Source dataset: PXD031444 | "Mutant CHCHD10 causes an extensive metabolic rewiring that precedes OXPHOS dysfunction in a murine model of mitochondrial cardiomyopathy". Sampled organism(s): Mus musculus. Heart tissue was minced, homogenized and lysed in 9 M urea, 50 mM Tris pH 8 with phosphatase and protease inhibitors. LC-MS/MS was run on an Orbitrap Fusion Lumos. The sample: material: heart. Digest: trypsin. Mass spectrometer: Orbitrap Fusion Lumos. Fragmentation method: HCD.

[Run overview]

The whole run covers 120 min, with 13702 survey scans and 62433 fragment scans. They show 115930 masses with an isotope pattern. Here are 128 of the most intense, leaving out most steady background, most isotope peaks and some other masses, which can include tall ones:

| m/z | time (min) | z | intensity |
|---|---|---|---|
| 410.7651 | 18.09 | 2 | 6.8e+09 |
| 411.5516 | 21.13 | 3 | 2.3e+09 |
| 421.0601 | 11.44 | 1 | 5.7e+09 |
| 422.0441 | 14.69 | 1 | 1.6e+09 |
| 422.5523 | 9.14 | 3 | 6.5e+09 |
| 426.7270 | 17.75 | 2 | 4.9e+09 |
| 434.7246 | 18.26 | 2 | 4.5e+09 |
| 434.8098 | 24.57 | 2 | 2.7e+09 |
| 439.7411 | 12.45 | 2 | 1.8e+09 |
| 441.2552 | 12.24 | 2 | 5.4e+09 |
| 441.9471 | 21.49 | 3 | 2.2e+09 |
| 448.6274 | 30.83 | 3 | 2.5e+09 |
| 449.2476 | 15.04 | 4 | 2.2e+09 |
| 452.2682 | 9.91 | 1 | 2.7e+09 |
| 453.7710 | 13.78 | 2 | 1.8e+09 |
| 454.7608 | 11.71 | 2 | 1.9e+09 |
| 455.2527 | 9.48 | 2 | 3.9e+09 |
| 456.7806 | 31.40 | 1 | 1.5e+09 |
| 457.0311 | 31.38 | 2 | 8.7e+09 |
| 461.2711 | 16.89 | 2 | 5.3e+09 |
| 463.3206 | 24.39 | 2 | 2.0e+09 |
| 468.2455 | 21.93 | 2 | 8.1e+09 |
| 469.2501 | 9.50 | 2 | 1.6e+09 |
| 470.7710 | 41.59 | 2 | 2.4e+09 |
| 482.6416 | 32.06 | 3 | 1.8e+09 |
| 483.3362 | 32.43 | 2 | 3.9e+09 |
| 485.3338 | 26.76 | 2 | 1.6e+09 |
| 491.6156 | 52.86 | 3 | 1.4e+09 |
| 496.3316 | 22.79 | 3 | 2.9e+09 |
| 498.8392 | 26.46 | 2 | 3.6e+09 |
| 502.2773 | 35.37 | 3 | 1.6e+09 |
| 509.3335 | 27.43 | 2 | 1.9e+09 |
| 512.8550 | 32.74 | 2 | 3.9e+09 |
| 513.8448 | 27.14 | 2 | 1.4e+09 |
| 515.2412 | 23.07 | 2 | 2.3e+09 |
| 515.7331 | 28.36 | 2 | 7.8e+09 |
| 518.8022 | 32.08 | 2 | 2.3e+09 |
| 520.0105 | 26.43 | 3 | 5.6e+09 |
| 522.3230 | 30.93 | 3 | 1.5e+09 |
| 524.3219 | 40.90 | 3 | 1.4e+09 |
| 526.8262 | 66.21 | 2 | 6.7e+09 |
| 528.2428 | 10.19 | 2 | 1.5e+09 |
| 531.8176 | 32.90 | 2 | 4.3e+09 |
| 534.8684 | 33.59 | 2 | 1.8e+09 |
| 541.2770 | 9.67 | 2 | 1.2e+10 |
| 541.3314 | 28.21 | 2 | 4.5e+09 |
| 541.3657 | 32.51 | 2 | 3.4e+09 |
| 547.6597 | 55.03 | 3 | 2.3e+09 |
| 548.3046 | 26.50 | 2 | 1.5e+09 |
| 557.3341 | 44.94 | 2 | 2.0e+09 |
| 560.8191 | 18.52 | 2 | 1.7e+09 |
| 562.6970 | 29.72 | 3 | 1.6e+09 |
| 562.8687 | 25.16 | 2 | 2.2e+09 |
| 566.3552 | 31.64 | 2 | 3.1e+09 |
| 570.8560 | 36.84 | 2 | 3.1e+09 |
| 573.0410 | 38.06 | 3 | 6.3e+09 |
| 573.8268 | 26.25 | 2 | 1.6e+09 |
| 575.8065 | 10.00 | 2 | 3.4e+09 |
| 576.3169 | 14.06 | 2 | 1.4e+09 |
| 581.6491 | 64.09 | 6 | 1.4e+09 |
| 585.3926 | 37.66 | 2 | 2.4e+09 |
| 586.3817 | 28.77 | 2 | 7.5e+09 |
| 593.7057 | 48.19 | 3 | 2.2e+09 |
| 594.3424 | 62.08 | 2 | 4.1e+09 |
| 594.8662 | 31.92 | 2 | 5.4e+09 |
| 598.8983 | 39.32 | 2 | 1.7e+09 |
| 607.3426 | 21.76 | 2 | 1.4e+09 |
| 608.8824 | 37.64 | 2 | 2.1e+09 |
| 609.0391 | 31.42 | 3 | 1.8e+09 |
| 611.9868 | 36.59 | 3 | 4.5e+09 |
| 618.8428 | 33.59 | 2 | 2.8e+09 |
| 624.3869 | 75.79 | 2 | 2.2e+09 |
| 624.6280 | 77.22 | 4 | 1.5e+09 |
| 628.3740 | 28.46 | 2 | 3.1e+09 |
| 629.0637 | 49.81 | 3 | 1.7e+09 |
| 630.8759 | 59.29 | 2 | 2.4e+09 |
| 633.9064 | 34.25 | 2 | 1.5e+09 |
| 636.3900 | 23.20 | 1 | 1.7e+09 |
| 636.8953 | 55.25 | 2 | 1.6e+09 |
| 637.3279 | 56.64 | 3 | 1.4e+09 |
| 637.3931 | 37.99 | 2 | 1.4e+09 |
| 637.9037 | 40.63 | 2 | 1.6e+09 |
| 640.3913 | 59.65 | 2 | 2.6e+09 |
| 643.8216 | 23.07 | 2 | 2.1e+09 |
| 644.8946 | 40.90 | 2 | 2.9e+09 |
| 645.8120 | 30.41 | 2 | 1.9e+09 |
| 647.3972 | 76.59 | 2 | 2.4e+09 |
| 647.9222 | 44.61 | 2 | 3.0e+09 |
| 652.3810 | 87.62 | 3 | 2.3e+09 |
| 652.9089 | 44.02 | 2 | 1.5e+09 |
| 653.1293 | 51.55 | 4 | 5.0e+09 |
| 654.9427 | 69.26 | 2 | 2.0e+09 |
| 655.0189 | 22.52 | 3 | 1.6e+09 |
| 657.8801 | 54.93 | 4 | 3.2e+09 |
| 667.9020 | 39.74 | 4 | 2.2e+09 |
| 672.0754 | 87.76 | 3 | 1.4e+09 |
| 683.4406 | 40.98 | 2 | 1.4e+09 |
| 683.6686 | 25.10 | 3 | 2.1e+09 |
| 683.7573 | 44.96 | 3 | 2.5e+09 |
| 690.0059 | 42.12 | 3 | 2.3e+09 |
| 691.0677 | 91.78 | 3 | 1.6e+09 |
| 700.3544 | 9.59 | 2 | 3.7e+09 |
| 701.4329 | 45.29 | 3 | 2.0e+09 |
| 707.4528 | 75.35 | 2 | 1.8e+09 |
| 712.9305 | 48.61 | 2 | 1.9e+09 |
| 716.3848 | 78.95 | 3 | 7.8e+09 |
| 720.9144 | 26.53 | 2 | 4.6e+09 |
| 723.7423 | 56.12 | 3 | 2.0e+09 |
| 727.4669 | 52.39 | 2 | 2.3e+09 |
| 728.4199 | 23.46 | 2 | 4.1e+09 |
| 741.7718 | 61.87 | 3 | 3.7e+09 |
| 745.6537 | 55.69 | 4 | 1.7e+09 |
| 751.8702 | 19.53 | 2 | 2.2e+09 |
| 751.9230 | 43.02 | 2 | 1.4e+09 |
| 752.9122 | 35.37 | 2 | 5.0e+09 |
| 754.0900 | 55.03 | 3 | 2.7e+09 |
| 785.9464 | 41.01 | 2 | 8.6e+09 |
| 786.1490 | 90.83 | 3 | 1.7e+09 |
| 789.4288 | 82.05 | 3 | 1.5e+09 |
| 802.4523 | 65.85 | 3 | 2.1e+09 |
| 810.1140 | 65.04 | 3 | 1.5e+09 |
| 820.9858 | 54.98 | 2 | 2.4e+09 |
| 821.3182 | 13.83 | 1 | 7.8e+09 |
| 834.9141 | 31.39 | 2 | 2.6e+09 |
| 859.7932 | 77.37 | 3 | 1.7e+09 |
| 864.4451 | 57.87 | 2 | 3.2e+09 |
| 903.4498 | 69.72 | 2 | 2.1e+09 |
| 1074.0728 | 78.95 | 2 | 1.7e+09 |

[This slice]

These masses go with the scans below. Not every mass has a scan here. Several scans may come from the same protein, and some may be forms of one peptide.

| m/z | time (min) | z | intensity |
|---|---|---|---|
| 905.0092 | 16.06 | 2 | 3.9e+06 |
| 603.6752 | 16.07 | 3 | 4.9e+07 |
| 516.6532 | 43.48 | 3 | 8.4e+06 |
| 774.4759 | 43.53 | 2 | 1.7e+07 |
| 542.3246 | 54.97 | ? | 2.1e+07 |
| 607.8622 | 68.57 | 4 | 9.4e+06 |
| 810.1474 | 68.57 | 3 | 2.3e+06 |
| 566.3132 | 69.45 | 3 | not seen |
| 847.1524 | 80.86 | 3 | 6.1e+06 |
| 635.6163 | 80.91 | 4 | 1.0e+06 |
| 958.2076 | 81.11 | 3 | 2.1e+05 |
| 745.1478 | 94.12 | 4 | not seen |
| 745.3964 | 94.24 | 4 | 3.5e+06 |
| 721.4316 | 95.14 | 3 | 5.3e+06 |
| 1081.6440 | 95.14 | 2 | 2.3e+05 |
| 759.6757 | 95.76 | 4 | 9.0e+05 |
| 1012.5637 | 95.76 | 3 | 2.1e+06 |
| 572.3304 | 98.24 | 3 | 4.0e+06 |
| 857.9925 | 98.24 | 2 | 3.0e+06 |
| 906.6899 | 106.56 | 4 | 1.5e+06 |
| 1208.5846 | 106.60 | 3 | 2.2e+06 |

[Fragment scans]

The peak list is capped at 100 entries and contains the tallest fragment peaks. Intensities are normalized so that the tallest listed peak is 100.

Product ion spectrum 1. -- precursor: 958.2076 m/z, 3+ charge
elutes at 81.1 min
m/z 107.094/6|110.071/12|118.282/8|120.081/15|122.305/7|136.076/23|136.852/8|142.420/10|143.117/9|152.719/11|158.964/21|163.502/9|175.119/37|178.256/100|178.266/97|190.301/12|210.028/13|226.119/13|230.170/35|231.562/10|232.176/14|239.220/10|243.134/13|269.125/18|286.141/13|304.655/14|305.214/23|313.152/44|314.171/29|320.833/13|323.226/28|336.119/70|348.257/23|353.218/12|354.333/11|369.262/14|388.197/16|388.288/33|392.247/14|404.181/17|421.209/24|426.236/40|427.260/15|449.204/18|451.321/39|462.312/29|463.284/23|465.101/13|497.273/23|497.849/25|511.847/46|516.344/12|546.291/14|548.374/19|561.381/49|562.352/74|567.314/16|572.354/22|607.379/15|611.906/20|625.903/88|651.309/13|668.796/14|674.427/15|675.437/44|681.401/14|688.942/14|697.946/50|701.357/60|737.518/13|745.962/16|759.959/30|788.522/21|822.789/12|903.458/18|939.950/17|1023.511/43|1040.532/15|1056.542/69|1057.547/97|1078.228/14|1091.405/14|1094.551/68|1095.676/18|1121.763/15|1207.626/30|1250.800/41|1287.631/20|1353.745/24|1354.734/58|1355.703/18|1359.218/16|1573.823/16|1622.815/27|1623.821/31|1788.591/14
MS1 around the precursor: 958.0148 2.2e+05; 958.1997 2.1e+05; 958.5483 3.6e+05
Fragment annotation: immonium F = 120.081, immonium Y = 136.076, y1 = 175.119, PGN internal = 269.125, intact tag = 305.214, b1^2 = 369.262, b3^2 = 462.312, b4^2 = 511.847, b5^2 = 561.381, b6^2 = 625.903, y5 = 651.309, b7^2 = 674.427, b1 = 737.518, b9^2 = 759.959, y9 = 1023.511, y10 = 1094.551, b5 = 1121.763, y11 = 1207.626, b6 = 1250.800, y15 = 1622.815, y15 isotope = 1623.821
Possible peptides:
1. (tmtpro)-K(tmtpro)VSVVEPGNFIAATSLYSPER | 99%
From: D-beta-hydroxybutyrate dehydrogenase, mitochondrial (Bdh1, Q80XN0)

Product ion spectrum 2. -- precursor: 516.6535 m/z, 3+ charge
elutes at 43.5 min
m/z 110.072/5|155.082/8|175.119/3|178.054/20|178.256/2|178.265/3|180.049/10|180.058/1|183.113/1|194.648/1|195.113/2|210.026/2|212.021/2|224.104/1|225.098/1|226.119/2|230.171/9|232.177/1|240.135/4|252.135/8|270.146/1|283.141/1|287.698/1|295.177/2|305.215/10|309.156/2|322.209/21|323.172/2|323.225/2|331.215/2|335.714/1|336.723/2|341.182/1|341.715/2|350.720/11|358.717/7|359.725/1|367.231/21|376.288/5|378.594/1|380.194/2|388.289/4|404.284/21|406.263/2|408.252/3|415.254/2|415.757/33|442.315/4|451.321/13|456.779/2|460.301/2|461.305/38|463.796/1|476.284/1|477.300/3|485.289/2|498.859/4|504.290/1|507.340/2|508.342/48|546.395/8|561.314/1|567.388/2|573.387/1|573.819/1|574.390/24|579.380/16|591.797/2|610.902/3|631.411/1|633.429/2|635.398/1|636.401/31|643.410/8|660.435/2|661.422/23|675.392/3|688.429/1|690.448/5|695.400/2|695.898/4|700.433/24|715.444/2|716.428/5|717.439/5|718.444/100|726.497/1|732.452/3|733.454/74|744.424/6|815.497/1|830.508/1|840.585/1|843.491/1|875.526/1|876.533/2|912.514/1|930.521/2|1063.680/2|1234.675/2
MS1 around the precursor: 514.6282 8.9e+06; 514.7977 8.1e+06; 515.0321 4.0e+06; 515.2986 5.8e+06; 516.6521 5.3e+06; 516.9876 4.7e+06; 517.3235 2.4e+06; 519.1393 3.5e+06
Fragment annotation: GP internal = 155.082, PP internal = 195.113, PGA internal = 226.119, GPP internal = 252.135, PGAG internal = 283.141, intact tag = 305.215, GPPG internal = 309.156, PPGA internal = 323.172, y5-17^2 = 358.717, y5^2 = 367.231, a1 = 376.288, PPGAG internal = 380.194, b1 = 404.284, y6^2 = 415.757, y1 = 451.321, b2 = 461.305, y2 = 508.342, a3 = 546.395, b3 = 574.390, y3 = 579.380, a4 = 633.429, y4 = 636.401, b4-18 = 643.410, b4 = 661.422, a5 = 690.448, b5-18 = 700.433, y5-17 = 716.428, b5 = 718.444, y5 = 733.454, b6 = 815.497, y6 = 830.508
Possible peptides:
1. (tmtpro)-VGLSGPPGAGK(tmtpro) | 99%
From: Methylmalonic aciduria type A homolog, mitochondrial (Mmaa, Q8C7H1)

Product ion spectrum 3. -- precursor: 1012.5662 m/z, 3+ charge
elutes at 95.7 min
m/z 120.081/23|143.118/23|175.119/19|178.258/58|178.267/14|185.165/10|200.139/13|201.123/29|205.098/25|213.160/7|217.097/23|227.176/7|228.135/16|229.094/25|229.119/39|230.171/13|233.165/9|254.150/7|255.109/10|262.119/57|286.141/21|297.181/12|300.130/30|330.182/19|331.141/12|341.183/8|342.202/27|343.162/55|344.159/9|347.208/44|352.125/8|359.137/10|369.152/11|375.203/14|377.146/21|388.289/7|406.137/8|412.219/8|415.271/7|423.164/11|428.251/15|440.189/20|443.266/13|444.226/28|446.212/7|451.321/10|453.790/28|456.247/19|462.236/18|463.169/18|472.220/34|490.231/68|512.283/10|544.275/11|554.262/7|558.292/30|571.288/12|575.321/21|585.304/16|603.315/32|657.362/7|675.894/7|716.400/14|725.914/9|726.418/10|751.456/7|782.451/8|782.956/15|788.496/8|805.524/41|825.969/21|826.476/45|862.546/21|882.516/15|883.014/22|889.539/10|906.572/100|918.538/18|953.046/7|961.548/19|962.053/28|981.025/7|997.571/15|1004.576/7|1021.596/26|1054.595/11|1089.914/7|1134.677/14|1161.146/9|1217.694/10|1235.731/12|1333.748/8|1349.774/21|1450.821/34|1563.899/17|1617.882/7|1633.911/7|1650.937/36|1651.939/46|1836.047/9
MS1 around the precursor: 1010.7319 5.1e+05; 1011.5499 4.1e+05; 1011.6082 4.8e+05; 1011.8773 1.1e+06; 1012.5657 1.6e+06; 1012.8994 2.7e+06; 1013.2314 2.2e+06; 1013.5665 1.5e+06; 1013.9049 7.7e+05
Fragment annotation: immonium F = 120.081, y1 = 175.119, b2 = 205.098, GGI internal = 228.135, b3 = 262.119, GID internal = 286.141, NNA internal = 300.130, IDI internal = 342.202, GGID internal = 343.162, NASA internal = 344.159, a4 = 347.208, b4 = 375.203, y5^2 = 453.790, a5 = 462.236, b5-18 = 472.220, b5 = 490.231, a6 = 575.321, b6-18 = 585.304, b6 = 603.315, b7 = 716.400, y10^2 = 725.914, y10^2 isotope = 726.418, y11^2 = 782.451, y11^2 isotope = 782.956, y4-17 = 788.496, y4 = 805.524, y12^2 = 825.969, y13^2 = 882.516, y13^2 isotope = 883.014, y5-17 = 889.539, y5 = 906.572, y15^2 = 961.548, y15^2 isotope = 962.053, y6-17 = 1004.576, y6 = 1021.596, y7 = 1134.677, y8 = 1235.731, y9 = 1349.774, y10 = 1450.821, y11 = 1563.899, y12-17 = 1633.911, y12 = 1650.937, y12 isotope = 1651.939
Possible peptides:
1. FGGIDILVNNASAISLTNTLDTPTK(tmtpro)R | 99%
From: Hydroxysteroid dehydrogenase-like protein 2 (Hsdl2, Q2TPA8)

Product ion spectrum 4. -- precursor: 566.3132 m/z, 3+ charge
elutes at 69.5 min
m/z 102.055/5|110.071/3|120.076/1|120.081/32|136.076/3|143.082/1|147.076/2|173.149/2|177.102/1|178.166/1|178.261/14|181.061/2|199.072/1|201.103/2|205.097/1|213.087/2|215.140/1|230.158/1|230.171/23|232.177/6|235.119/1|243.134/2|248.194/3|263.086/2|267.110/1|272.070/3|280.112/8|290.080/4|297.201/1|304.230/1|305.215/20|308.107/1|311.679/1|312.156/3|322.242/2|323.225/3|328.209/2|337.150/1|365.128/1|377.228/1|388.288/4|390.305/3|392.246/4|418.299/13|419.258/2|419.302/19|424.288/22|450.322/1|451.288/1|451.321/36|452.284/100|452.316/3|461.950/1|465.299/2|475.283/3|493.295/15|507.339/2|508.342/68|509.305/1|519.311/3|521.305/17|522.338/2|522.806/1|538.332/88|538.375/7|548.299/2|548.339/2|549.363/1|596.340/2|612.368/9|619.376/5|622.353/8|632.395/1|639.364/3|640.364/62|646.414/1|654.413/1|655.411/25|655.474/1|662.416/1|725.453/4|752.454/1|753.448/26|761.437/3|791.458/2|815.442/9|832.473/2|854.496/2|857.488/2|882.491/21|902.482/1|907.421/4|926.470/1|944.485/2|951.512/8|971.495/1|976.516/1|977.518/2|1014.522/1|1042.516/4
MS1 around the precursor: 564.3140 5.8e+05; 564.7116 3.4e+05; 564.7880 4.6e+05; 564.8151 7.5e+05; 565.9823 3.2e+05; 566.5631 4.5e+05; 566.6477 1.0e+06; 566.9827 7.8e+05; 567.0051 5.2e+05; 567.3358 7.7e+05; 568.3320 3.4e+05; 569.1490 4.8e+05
Fragment annotation: immonium E = 102.055, immonium F = 120.081, FG-28 internal = 177.102, FG internal = 205.097, IE-28 internal = 215.140, IE internal = 243.134, EC(cam)-18 internal = 272.070, C(cam)F-28 internal = 280.112, EC(cam) internal = 290.080, intact tag = 305.215, C(cam)F internal = 308.107, y3^2 = 328.209, C(cam)FG internal = 365.128, b1 = 392.246, y1 = 451.321, a2 = 465.299, b2-18 = 475.283, b2 = 493.295, y2 = 508.342, a3 = 612.368, b3-18 = 622.353, b3 = 640.364, y3 = 655.411, a4 = 725.453, b4 = 753.448, y4 = 815.442, a5 = 854.496, b5 = 882.491, y5-18 = 926.470, y5 = 944.485, a6 = 1014.522, b6 = 1042.516
Possible peptides:
1. (tmtpro)-STFIEC(cam)FGK(tmtpro) | 99%
From: Methylmalonic aciduria type A homolog, mitochondrial (Mmaa, Q8C7H1)

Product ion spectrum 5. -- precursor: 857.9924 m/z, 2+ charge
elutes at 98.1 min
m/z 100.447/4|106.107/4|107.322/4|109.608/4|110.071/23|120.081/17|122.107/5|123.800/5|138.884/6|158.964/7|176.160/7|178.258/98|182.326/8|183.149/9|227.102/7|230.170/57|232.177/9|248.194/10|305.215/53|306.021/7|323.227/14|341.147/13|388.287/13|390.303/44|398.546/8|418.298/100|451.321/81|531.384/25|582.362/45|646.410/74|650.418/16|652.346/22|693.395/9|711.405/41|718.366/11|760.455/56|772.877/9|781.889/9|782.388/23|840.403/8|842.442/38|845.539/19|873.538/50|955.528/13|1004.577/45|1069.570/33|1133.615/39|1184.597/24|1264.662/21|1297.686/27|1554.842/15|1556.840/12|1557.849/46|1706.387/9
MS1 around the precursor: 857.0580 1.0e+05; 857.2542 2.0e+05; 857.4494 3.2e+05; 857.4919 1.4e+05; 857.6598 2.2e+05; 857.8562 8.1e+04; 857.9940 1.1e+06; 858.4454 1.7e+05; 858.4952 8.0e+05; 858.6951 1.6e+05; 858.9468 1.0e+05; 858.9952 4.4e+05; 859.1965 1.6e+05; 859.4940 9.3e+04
Fragment annotation: intact tag = 305.215, a1 = 390.303, b1 = 418.298, y1 = 451.321, b2 = 531.384, y2 = 582.362, b3 = 646.410, y3-18 = 693.395, y3 = 711.405, b4 = 760.455, y4 = 842.442, a5 = 845.539, b5 = 873.538, y5 = 955.528, b6 = 1004.577, y6 = 1069.570, b7 = 1133.615, y7 = 1184.597, b8 = 1264.662, y8 = 1297.686
Possible peptides:
1. (tmtpro)-ILDNLMEMK(tmtpro) | 99%
From: Sec1 family domain-containing protein 1 (Scfd1, Q8BRF7)

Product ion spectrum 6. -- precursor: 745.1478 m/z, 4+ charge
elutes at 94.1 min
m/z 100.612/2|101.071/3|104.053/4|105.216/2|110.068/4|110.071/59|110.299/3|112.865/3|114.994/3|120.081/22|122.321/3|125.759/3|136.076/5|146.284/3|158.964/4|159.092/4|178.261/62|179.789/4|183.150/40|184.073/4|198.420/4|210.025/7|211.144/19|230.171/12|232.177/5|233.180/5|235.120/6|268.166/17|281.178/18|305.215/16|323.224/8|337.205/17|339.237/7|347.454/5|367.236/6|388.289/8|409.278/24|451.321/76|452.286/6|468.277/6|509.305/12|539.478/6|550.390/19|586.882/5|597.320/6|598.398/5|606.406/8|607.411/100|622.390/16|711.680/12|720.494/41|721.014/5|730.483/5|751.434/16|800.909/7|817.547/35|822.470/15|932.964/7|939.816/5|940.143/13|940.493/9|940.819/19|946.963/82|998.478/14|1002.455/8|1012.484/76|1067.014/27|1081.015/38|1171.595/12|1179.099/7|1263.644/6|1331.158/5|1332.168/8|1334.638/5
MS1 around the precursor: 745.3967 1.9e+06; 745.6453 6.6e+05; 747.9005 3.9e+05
Fragment annotation: immonium M = 104.053, immonium H = 110.071, immonium F = 120.081, immonium Y = 136.076, PL-28 internal = 183.150, PL internal = 211.144, HP internal = 235.120, PLG internal = 268.166, intact tag = 305.215, PLGV internal = 367.236, y5^2 = 409.278, y1 = 451.321, b1 = 452.286, b2 = 509.305, y2 = 550.390, y3 = 607.411, b3 = 622.390, y4 = 720.494, b15^3 = 721.014, b4 = 751.434, b11^2 = 800.909, y5 = 817.547, b5 = 822.470, b13^2 = 946.963, b14^2 = 1012.484, b15^2 = 1081.015, b8 = 1171.595, y19^2 = 1263.644
Possible peptides:
1. (tmtpro)-FGIEAFSDC(cam)LRYEMHPLGVK(tmtpro) | 99%
From: D-beta-hydroxybutyrate dehydrogenase, mitochondrial (Bdh1, Q80XN0)

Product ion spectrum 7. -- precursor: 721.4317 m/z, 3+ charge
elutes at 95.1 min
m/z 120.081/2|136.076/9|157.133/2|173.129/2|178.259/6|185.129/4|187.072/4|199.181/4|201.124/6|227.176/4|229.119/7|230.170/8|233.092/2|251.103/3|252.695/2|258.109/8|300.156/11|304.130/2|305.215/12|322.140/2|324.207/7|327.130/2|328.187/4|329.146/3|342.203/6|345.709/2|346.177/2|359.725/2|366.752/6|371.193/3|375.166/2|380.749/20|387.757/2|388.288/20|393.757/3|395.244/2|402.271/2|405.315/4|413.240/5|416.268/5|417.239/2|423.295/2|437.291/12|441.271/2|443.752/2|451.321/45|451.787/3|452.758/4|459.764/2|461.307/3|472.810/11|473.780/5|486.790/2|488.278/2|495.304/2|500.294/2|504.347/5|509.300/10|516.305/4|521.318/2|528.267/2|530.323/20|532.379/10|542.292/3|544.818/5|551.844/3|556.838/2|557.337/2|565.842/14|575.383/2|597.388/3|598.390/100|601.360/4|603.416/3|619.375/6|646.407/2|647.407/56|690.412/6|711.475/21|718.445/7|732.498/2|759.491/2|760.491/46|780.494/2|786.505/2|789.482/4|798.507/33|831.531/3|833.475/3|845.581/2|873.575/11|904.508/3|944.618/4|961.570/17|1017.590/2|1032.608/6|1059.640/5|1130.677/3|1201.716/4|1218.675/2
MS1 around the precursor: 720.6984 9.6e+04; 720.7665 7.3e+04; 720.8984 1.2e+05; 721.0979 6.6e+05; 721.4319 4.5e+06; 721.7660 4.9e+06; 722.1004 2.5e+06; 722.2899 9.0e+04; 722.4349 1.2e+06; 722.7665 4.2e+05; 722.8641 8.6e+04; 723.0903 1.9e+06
Fragment annotation: immonium F = 120.081, immonium Y = 136.076, IA-28 internal = 157.133, SI-28 internal = 173.129, IA internal = 185.129, AD internal = 187.072, II-28 internal = 199.181, SI internal = 201.124, II internal = 227.176, DI internal = 229.119, YS-18 internal = 233.092, YS internal = 251.103, ADA internal = 258.109, IAD internal = 300.156, AYS-18 internal = 304.130, intact tag = 305.215, AYS internal = 322.140, b3^2 = 324.207, VDI internal = 328.187, ADAA internal = 329.146, DII internal = 342.203, IADA internal = 371.193, b4^2 = 380.749, a1 = 405.315, DIIA internal = 413.240, b5^2 = 437.291, VDII internal = 441.271, y1 = 451.321, b6^2 = 472.810, b7-18^2 = 521.318, b7^2 = 530.323, b2 = 532.379, b8-18^2 = 556.838, b8-18^2 isotope = 557.337, b8^2 = 565.842, y2 = 598.390, b9^2 = 601.360, b3 = 647.407, y3 = 711.475, a4 = 732.498, b4 = 760.491, y4-18 = 780.494, y4 = 798.507, a5 = 845.581, b5 = 873.575, b6 = 944.618, y5 = 961.570, y6 = 1032.608, b7 = 1059.640, b8 = 1130.677, b9 = 1201.716, y8 = 1218.675
Possible peptides:
1. K(tmtpro)VDIIADAAYSIFK(tmtpro) | 95%
From: Hydroxysteroid dehydrogenase-like protein 2 (Hsdl2, Q2TPA8)

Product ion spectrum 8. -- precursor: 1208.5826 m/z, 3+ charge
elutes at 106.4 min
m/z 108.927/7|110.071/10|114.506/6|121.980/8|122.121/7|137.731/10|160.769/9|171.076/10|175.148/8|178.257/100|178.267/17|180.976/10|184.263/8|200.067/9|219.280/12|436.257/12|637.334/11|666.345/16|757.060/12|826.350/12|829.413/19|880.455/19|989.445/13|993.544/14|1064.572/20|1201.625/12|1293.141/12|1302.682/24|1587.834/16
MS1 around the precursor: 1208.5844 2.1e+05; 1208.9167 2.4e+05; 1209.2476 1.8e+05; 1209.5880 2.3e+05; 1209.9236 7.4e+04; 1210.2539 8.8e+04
Fragment annotation: immonium H = 110.071, b1 = 436.257, y5 = 637.334, b3 = 666.345, b4 = 829.413, y8 = 880.455, b5 = 989.445, y9 = 993.544, y10 = 1064.572, y11 = 1201.625, y12 = 1302.682
Possible peptides:
1. (tmtpro)-METYC(cam)NSGSTDTSSVINAVTHALTAATPYTR | 90%
From: D-beta-hydroxybutyrate dehydrogenase, mitochondrial (Bdh1, Q80XN0)

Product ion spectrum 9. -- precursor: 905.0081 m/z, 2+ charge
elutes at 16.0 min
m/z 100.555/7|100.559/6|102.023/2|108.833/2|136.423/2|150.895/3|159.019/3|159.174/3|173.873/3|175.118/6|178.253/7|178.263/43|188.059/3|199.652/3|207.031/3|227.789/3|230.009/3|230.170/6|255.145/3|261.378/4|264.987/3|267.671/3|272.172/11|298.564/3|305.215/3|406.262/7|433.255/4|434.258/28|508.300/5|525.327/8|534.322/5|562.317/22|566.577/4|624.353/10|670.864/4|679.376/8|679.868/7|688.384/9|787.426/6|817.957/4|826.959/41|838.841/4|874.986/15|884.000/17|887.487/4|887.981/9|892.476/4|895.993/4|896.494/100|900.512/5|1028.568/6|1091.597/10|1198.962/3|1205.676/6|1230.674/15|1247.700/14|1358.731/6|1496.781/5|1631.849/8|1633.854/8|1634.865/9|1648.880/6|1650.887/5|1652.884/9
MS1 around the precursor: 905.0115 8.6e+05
Fragment annotation: y1 = 175.118, y2-17 = 255.145, y2 = 272.172, intact tag = 305.215, a1 = 406.262, b1 = 434.258, y4-17 = 508.300, y4 = 525.327, a2 = 534.322, b2 = 562.317, y10^2 = 624.353, y11-17^2 = 679.868, y11^2 = 688.384, b4 = 787.426, b11^2 = 817.957, y7-17 = 892.476, precursor-18^2 = 895.993, precursor-17^2 = 896.494, b5 = 900.512, b6 = 1028.568, y10-17 = 1230.674, y10 = 1247.700, y11-17 = 1358.731
Possible peptides:
1. (tmtpro)-EQPQLQQQPRPR | 99%
From: Hydroxysteroid dehydrogenase-like protein 2 (Hsdl2, Q2TPA8)

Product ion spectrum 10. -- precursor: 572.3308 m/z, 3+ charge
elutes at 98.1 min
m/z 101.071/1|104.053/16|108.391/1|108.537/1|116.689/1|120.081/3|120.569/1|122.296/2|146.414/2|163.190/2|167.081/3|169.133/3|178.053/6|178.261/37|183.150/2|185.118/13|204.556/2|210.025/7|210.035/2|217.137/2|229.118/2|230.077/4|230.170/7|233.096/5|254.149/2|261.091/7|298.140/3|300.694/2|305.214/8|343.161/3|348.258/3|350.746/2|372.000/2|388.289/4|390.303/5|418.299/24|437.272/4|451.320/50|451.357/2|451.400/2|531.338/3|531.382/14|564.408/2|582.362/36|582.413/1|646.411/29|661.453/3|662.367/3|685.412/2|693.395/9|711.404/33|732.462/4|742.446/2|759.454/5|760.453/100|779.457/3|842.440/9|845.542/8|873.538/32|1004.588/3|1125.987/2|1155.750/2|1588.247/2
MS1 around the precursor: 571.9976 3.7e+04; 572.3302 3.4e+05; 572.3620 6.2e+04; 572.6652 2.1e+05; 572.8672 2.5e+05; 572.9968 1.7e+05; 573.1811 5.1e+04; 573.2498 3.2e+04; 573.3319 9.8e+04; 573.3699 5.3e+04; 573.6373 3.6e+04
Same neutral mass as scan 5, in a different charge state and at about the same time. Shared peaks include that scan's b3, b4, b5, b6, y1, y2, y3 and y4.
Fragment annotation: immonium M = 104.053, LD internal = 229.118, DN internal = 230.077, ME-28 internal = 233.096, ME internal = 261.091, intact tag = 305.214, LDN internal = 343.161, a1 = 390.303, b1 = 418.299, y1 = 451.320, b2 = 531.382, y2 = 582.362, b3 = 646.411, y3-18 = 693.395, y3 = 711.404, a4 = 732.462, b4-18 = 742.446, b4 = 760.453, y4 = 842.440, a5 = 845.542, b5 = 873.538, b6 = 1004.588
Possible peptides:
1. (tmtpro)-ILDNLMEMK(tmtpro) | 99%
From: Sec1 family domain-containing protein 1 (Scfd1, Q8BRF7)

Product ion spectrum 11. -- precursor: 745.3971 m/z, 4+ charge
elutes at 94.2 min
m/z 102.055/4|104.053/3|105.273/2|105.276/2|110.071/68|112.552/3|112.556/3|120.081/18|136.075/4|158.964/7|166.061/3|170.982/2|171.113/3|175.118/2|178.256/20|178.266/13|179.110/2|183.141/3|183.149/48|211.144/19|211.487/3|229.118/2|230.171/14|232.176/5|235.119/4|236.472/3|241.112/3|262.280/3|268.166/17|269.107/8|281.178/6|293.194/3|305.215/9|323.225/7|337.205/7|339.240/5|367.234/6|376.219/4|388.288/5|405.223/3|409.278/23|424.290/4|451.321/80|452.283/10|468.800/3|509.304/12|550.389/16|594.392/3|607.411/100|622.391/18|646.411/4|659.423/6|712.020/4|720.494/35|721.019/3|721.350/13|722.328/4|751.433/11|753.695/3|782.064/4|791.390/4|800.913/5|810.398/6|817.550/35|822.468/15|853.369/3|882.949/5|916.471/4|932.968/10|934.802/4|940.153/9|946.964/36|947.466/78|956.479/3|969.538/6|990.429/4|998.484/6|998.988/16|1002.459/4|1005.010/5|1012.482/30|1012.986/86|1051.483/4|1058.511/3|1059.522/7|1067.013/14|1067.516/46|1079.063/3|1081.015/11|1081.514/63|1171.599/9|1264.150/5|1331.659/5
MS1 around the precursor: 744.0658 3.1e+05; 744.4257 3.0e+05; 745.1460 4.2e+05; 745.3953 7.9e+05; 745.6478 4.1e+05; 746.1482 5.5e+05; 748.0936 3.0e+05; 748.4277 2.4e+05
Fragment annotation: immonium E = 102.055, immonium M = 104.053, immonium H = 110.071, immonium F = 120.081, immonium Y = 136.075, GI internal = 171.113, PL-28 internal = 183.149, PL internal = 211.144, HP internal = 235.119, MH-28 internal = 241.112, PLG internal = 268.166, MH internal = 269.107, intact tag = 305.215, PLGV internal = 367.234, HPLG internal = 405.223, y5^2 = 409.278, a1 = 424.290, y1 = 451.321, b1 = 452.283, b2 = 509.304, y2 = 550.389, a3 = 594.392, y3 = 607.411, b3 = 622.391, y4 = 720.494, b15^3 = 721.019, b15^3 isotope = 721.350, b4 = 751.433, b11^2 = 800.913, y5 = 817.550, b5 = 822.468, b13^2 = 946.964, b13^2 isotope = 947.466, b6 = 969.538, y14^2 = 1005.010, b14^2 = 1012.482, b14^2 isotope = 1012.986, b15^2 = 1081.015, b15^2 isotope = 1081.514, b8 = 1171.599
Possible peptides:
1. (tmtpro)-FGIEAFSDC(cam)LRYEMHPLGVK(tmtpro) isolated at M+1 | 99%
From: D-beta-hydroxybutyrate dehydrogenase, mitochondrial (Bdh1, Q80XN0)

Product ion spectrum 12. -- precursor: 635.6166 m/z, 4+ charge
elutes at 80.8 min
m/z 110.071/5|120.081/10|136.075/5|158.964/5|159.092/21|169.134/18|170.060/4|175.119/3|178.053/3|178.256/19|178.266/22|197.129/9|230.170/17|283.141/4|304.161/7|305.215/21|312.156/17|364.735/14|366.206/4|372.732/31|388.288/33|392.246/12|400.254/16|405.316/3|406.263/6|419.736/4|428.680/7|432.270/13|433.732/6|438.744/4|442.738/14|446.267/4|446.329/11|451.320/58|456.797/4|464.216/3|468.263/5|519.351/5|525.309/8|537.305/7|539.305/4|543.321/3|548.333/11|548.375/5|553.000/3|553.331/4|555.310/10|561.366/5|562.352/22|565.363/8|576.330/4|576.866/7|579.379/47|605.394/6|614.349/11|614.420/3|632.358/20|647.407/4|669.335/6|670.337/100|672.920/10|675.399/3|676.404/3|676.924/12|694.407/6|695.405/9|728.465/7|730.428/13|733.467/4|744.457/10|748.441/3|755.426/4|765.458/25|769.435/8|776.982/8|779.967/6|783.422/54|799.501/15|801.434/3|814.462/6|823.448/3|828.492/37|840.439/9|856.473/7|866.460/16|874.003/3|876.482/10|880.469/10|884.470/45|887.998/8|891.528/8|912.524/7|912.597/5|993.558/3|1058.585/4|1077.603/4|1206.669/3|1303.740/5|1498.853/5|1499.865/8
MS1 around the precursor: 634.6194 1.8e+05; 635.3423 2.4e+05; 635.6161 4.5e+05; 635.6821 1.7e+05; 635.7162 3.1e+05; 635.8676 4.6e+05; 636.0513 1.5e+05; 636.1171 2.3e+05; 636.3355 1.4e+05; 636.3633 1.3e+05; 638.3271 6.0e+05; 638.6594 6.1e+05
Fragment annotation: immonium F = 120.081, immonium Y = 136.075, immonium W = 159.092, PV-28 internal = 169.134, PV internal = 197.129, intact tag = 305.215, PVD internal = 312.156, b1 = 392.246, y1 = 451.320, DK(tmtpro) internal = 548.333, b2 = 555.310, y2-18 = 561.366, y2-17 = 562.352, y2 = 579.379, VDK(tmtpro) internal = 647.407, b3 = 670.337, y5^2 = 672.920, DK(tmtpro)F internal = 695.405, y6^2 = 730.428, PVDK(tmtpro) internal = 744.457, a4 = 755.426, y3 = 765.458, y7^2 = 779.967, b4 = 783.422, b9^2 = 814.462, y8^2 = 828.492, a5 = 856.473, b5-18 = 866.460, b5 = 884.470, b10^2 = 887.998, PVDK(tmtpro)F internal = 891.528, y4 = 912.524, PVDK(tmtpro)FW internal = 1077.603
Possible peptides:
1. (tmtpro)-SYDLTPVDK(tmtpro)FWQK(tmtpro) | 99%
From: Sec1 family domain-containing protein 1 (Scfd1, Q8BRF7)

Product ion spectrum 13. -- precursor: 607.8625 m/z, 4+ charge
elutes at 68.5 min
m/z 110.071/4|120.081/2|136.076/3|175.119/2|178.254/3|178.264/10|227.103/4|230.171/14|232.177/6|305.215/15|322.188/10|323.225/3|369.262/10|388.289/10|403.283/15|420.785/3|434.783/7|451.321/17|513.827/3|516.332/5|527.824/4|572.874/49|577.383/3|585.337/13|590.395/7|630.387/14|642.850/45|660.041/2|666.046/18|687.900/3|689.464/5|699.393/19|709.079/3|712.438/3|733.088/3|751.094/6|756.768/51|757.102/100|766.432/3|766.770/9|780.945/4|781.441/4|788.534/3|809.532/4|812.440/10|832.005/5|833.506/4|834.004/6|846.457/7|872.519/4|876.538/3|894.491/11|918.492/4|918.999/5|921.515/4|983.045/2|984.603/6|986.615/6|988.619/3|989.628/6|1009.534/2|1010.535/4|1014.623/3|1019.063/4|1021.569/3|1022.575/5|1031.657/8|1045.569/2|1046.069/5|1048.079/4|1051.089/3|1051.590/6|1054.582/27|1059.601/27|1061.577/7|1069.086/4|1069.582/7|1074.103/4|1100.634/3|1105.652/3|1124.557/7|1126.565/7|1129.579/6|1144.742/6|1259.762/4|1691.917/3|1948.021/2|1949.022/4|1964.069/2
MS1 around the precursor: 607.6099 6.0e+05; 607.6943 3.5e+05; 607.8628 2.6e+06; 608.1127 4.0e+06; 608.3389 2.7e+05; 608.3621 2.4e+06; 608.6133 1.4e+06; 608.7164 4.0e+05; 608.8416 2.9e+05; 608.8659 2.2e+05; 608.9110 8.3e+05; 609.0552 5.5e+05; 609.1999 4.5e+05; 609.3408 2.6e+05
Fragment annotation: intact tag = 305.215, b1^2 = 369.262, y4^2 = 403.283, b2^2 = 434.783, y1 = 451.321, y6^2 = 516.332, b3^2 = 527.824, y7^2 = 572.874, b4^2 = 585.337, y2-17 = 590.395, y8^2 = 630.387, b5^2 = 642.850, b11^3 = 660.041, y9^2 = 687.900, y3-17 = 689.464, b6^2 = 699.393, y10^2 = 780.945, y10^2 isotope = 781.441, y4-17 = 788.534, b8^2 = 812.440, y11^2 = 846.457, y6-17 = 1014.623, y6 = 1031.657, y7 = 1144.742, y8 = 1259.762, y11 = 1691.917
Possible peptides:
1. (tmtpro)-K(tmtpro)MWDDLPEVVRK(tmtpro) | 99%
From: D-beta-hydroxybutyrate dehydrogenase, mitochondrial (Bdh1, Q80XN0)

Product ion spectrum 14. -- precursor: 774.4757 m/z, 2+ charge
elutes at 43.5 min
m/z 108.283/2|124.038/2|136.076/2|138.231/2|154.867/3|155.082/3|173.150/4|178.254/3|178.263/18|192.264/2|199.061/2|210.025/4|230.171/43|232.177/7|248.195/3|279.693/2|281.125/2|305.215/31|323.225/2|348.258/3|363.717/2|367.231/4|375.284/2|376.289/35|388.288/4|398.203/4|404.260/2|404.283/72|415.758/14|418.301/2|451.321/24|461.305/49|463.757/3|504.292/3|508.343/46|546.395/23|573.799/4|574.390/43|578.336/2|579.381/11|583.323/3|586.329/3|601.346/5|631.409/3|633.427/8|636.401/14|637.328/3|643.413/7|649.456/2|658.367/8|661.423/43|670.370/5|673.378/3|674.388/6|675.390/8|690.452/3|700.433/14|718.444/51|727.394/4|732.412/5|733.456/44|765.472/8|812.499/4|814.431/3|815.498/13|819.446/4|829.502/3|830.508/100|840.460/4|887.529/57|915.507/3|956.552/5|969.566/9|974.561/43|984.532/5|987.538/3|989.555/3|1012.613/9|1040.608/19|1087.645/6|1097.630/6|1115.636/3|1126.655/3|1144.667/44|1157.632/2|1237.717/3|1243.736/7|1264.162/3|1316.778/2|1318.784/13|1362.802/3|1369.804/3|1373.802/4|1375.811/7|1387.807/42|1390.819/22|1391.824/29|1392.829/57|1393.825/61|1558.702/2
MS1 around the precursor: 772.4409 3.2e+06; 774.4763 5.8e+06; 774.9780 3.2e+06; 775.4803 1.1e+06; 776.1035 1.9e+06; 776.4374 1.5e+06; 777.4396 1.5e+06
Same neutral mass as scan 2, in a different charge state and at about the same time. Shared peaks include that scan's y1, y2, y3, y4, y5, y5^2, y6 and y6^2.
Fragment annotation: GP internal = 155.082, intact tag = 305.215, y5^2 = 367.231, a1 = 376.289, b1 = 404.283, y6^2 = 415.758, y1 = 451.321, b2 = 461.305, y2 = 508.343, a3 = 546.395, b3 = 574.390, y3 = 579.381, a4 = 633.427, y4 = 636.401, b4-18 = 643.413, b4 = 661.423, a5 = 690.452, b5-18 = 700.433, b5 = 718.444, y5 = 733.456, precursor-18^2 = 765.472, b6 = 815.498, y6 = 830.508, y7 = 887.529, y8-18 = 956.552, b8 = 969.566, y8 = 974.561, a9 = 1012.613, b9 = 1040.608, y9 = 1087.645, b10 = 1097.630, y10-18 = 1126.655, y10 = 1144.667
Possible peptides:
1. (tmtpro)-VGLSGPPGAGK(tmtpro) | 99%
From: Methylmalonic aciduria type A homolog, mitochondrial (Mmaa, Q8C7H1)

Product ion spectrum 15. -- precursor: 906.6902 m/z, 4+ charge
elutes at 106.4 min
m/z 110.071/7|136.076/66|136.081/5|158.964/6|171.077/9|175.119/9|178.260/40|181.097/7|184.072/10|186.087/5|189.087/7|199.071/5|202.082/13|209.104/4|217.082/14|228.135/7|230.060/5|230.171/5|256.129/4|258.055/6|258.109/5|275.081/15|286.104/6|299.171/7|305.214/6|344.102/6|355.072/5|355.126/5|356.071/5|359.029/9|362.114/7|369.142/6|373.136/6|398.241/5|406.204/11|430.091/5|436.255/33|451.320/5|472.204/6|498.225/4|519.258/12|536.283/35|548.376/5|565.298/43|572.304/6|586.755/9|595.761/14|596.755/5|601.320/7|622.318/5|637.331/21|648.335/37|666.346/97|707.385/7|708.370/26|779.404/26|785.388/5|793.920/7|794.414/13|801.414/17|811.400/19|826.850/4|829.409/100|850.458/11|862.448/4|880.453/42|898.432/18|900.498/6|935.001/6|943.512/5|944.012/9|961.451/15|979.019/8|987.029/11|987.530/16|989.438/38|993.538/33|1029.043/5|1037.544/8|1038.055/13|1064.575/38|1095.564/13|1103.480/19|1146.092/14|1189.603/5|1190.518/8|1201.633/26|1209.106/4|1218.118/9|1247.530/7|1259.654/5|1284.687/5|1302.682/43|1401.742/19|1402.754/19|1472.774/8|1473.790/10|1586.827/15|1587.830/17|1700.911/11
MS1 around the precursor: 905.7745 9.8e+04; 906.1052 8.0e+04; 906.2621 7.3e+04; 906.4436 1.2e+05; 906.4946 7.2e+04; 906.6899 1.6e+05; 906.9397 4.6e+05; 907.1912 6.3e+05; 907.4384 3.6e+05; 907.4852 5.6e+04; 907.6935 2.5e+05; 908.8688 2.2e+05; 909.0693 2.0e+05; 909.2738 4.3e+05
The same neutral mass as scan 8, at another charge and at about the same time. The peaks in common include that scan's b4, b5, y5, y8, y9, y10, y11 and y12.
Fragment annotation: immonium H = 110.071, immonium Y = 136.076, ST-18 internal = 171.077, y1 = 175.119, NS-18 internal = 184.072, NA internal = 186.087, ST internal = 189.087, TD-18 internal = 199.071, NS internal = 202.082, HA internal = 209.104, TD internal = 217.082, IN internal = 228.135, C(cam)N internal = 275.081, INA internal = 299.171, intact tag = 305.214, C(cam)NS-18 internal = 344.102, C(cam)NS internal = 362.114, VINA internal = 398.241, b1 = 436.255, y4-17 = 519.258, y4 = 536.283, b2 = 565.298, y11^2 = 601.320, y5 = 637.331, b3-18 = 648.335, b3 = 666.346, y6 = 708.370, y7 = 779.404, y15^2 = 793.920, a4 = 801.414, b4-18 = 811.400, b4 = 829.409, y16^2 = 850.458, y8-18 = 862.448, y8 = 880.453, y18-17^2 = 935.001, y18^2 = 943.512, y18^2 isotope = 944.012, a5 = 961.451, y19^2 = 987.029, y19^2 isotope = 987.530, b5 = 989.438, y9 = 993.538, y20-17^2 = 1029.043, y20^2 = 1037.544, y10 = 1064.575, b6 = 1103.480, b7 = 1190.518, y11 = 1201.633, y24-17^2 = 1209.106, b8 = 1247.530, y12 = 1302.682, y13 = 1401.742, y13 isotope = 1402.754, y14 = 1472.774, y15 = 1586.827, y15 isotope = 1587.830
Possible peptides:
1. (tmtpro)-METYC(cam)NSGSTDTSSVINAVTHALTAATPYTR | 99%
From: D-beta-hydroxybutyrate dehydrogenase, mitochondrial (Bdh1, Q80XN0)

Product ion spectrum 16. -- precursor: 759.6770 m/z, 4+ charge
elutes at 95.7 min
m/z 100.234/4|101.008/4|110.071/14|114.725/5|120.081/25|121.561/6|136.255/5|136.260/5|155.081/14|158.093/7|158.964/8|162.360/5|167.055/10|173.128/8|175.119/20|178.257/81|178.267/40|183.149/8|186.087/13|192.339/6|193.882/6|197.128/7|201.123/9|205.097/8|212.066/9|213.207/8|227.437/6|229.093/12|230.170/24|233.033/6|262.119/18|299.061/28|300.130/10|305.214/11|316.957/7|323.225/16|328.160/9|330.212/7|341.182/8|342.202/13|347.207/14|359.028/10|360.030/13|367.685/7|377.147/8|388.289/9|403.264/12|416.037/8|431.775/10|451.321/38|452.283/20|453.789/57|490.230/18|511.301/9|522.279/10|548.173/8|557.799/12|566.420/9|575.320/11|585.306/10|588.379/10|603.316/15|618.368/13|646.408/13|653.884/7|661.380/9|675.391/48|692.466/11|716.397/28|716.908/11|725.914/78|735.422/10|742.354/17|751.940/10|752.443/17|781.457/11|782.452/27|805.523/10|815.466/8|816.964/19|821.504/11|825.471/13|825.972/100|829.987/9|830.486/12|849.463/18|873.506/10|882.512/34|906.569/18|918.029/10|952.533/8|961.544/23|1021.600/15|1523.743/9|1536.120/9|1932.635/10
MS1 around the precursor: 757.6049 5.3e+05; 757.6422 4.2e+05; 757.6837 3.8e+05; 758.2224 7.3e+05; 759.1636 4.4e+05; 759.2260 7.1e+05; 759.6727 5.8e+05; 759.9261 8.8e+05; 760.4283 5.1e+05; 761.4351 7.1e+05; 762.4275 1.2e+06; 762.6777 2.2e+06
The same neutral mass as scan 3, in a different charge state and at about the same time. Shared peaks include scan 3's y5, y5^2, y6, y10^2, y11^2, y12^2, y13^2 and y15^2.
Fragment annotation: immonium F = 120.081, y1-17 = 158.093, IS-28 internal = 173.128, y1 = 175.119, NA internal = 186.087, IS internal = 201.123, b2 = 205.097, NN internal = 229.093, b3 = 262.119, NNA internal = 300.130, intact tag = 305.214, VNN internal = 328.160, IDI internal = 342.202, y4^2 = 403.264, y5^2 = 453.789, b5 = 490.230, y6^2 = 511.301, a6 = 575.320, b6-18 = 585.306, b6 = 603.316, y8^2 = 618.368, y9^2 = 675.391, b7 = 716.397, y10-18^2 = 716.908, y10^2 = 725.914, y11^2 = 782.452, y4 = 805.523, b8 = 815.466, y12-18^2 = 816.964, y12^2 = 825.972, y13-18^2 = 873.506, y13^2 = 882.512, y5 = 906.569, y14^2 = 918.029, y15-18^2 = 952.533, y15^2 = 961.544, y6 = 1021.600
Possible peptides:
1. FGGIDILVNNASAISLTNTLDTPTK(tmtpro)R | 99%
From: Hydroxysteroid dehydrogenase-like protein 2 (Hsdl2, Q2TPA8)

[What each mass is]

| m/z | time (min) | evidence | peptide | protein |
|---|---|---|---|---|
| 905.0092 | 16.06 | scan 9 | (tmtpro)-EQPQLQQQPRPR | Hsdl2 |
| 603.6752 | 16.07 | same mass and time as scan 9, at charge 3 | (tmtpro)-EQPQLQQQPRPR | Hsdl2 |
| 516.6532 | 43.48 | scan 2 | (tmtpro)-VGLSGPPGAGK(tmtpro) | Mmaa |
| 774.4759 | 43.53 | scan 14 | (tmtpro)-VGLSGPPGAGK(tmtpro) | Mmaa |
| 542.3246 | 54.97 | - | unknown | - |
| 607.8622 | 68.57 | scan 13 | (tmtpro)-K(tmtpro)MWDDLPEVVRK(tmtpro) | Bdh1 |
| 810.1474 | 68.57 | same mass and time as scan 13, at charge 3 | (tmtpro)-K(tmtpro)MWDDLPEVVRK(tmtpro) | Bdh1 |
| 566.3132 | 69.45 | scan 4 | (tmtpro)-STFIEC(cam)FGK(tmtpro) | Mmaa |
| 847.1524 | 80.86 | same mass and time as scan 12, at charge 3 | (tmtpro)-SYDLTPVDK(tmtpro)FWQK(tmtpro) | Scfd1 |
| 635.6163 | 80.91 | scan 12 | (tmtpro)-SYDLTPVDK(tmtpro)FWQK(tmtpro) | Scfd1 |
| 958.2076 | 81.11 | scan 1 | (tmtpro)-K(tmtpro)VSVVEPGNFIAATSLYSPER | Bdh1 |
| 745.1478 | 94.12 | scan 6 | (tmtpro)-FGIEAFSDC(cam)LRYEMHPLGVK(tmtpro) | Bdh1 |
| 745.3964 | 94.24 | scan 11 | (tmtpro)-FGIEAFSDC(cam)LRYEMHPLGVK(tmtpro) isolated at M+1 | Bdh1 |
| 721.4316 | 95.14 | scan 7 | K(tmtpro)VDIIADAAYSIFK(tmtpro) | Hsdl2 |
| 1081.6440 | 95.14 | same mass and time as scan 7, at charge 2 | K(tmtpro)VDIIADAAYSIFK(tmtpro) | Hsdl2 |
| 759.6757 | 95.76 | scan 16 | FGGIDILVNNASAISLTNTLDTPTK(tmtpro)R | Hsdl2 |
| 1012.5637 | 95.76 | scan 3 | FGGIDILVNNASAISLTNTLDTPTK(tmtpro)R | Hsdl2 |
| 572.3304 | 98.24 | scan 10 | (tmtpro)-ILDNLMEMK(tmtpro) | Scfd1 |
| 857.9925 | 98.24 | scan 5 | (tmtpro)-ILDNLMEMK(tmtpro) | Scfd1 |
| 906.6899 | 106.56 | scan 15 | (tmtpro)-METYC(cam)NSGSTDTSSVINAVTHALTAATPYTR | Bdh1 |
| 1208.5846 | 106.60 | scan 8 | (tmtpro)-METYC(cam)NSGSTDTSSVINAVTHALTAATPYTR | Bdh1 |

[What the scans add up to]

- Scans 1, 6, 8, 11, 13 and 15: 4 peptides of D-beta-hydroxybutyrate dehydrogenase, mitochondrial (Bdh1, Q80XN0). These scans cover residues 213-252, 259-270 and 284-314 of its 343 residues.
- Scans 2, 4 and 14: 2 peptides of Methylmalonic aciduria type A homolog, mitochondrial (Mmaa, Q8C7H1). These scans cover residues 143-162 of its 415 residues.
- Scans 3, 7, 9 and 16: 3 peptides of Hydroxysteroid dehydrogenase-like protein 2 (Hsdl2, Q2TPA8). These scans cover residues 92-117, 220-233 and 351-362 of its 490 residues.
- Scans 5, 10 and 12: 2 peptides of Sec1 family domain-containing protein 1 (Scfd1, Q8BRF7). These scans cover residues 313-325 and 547-555 of its 639 residues.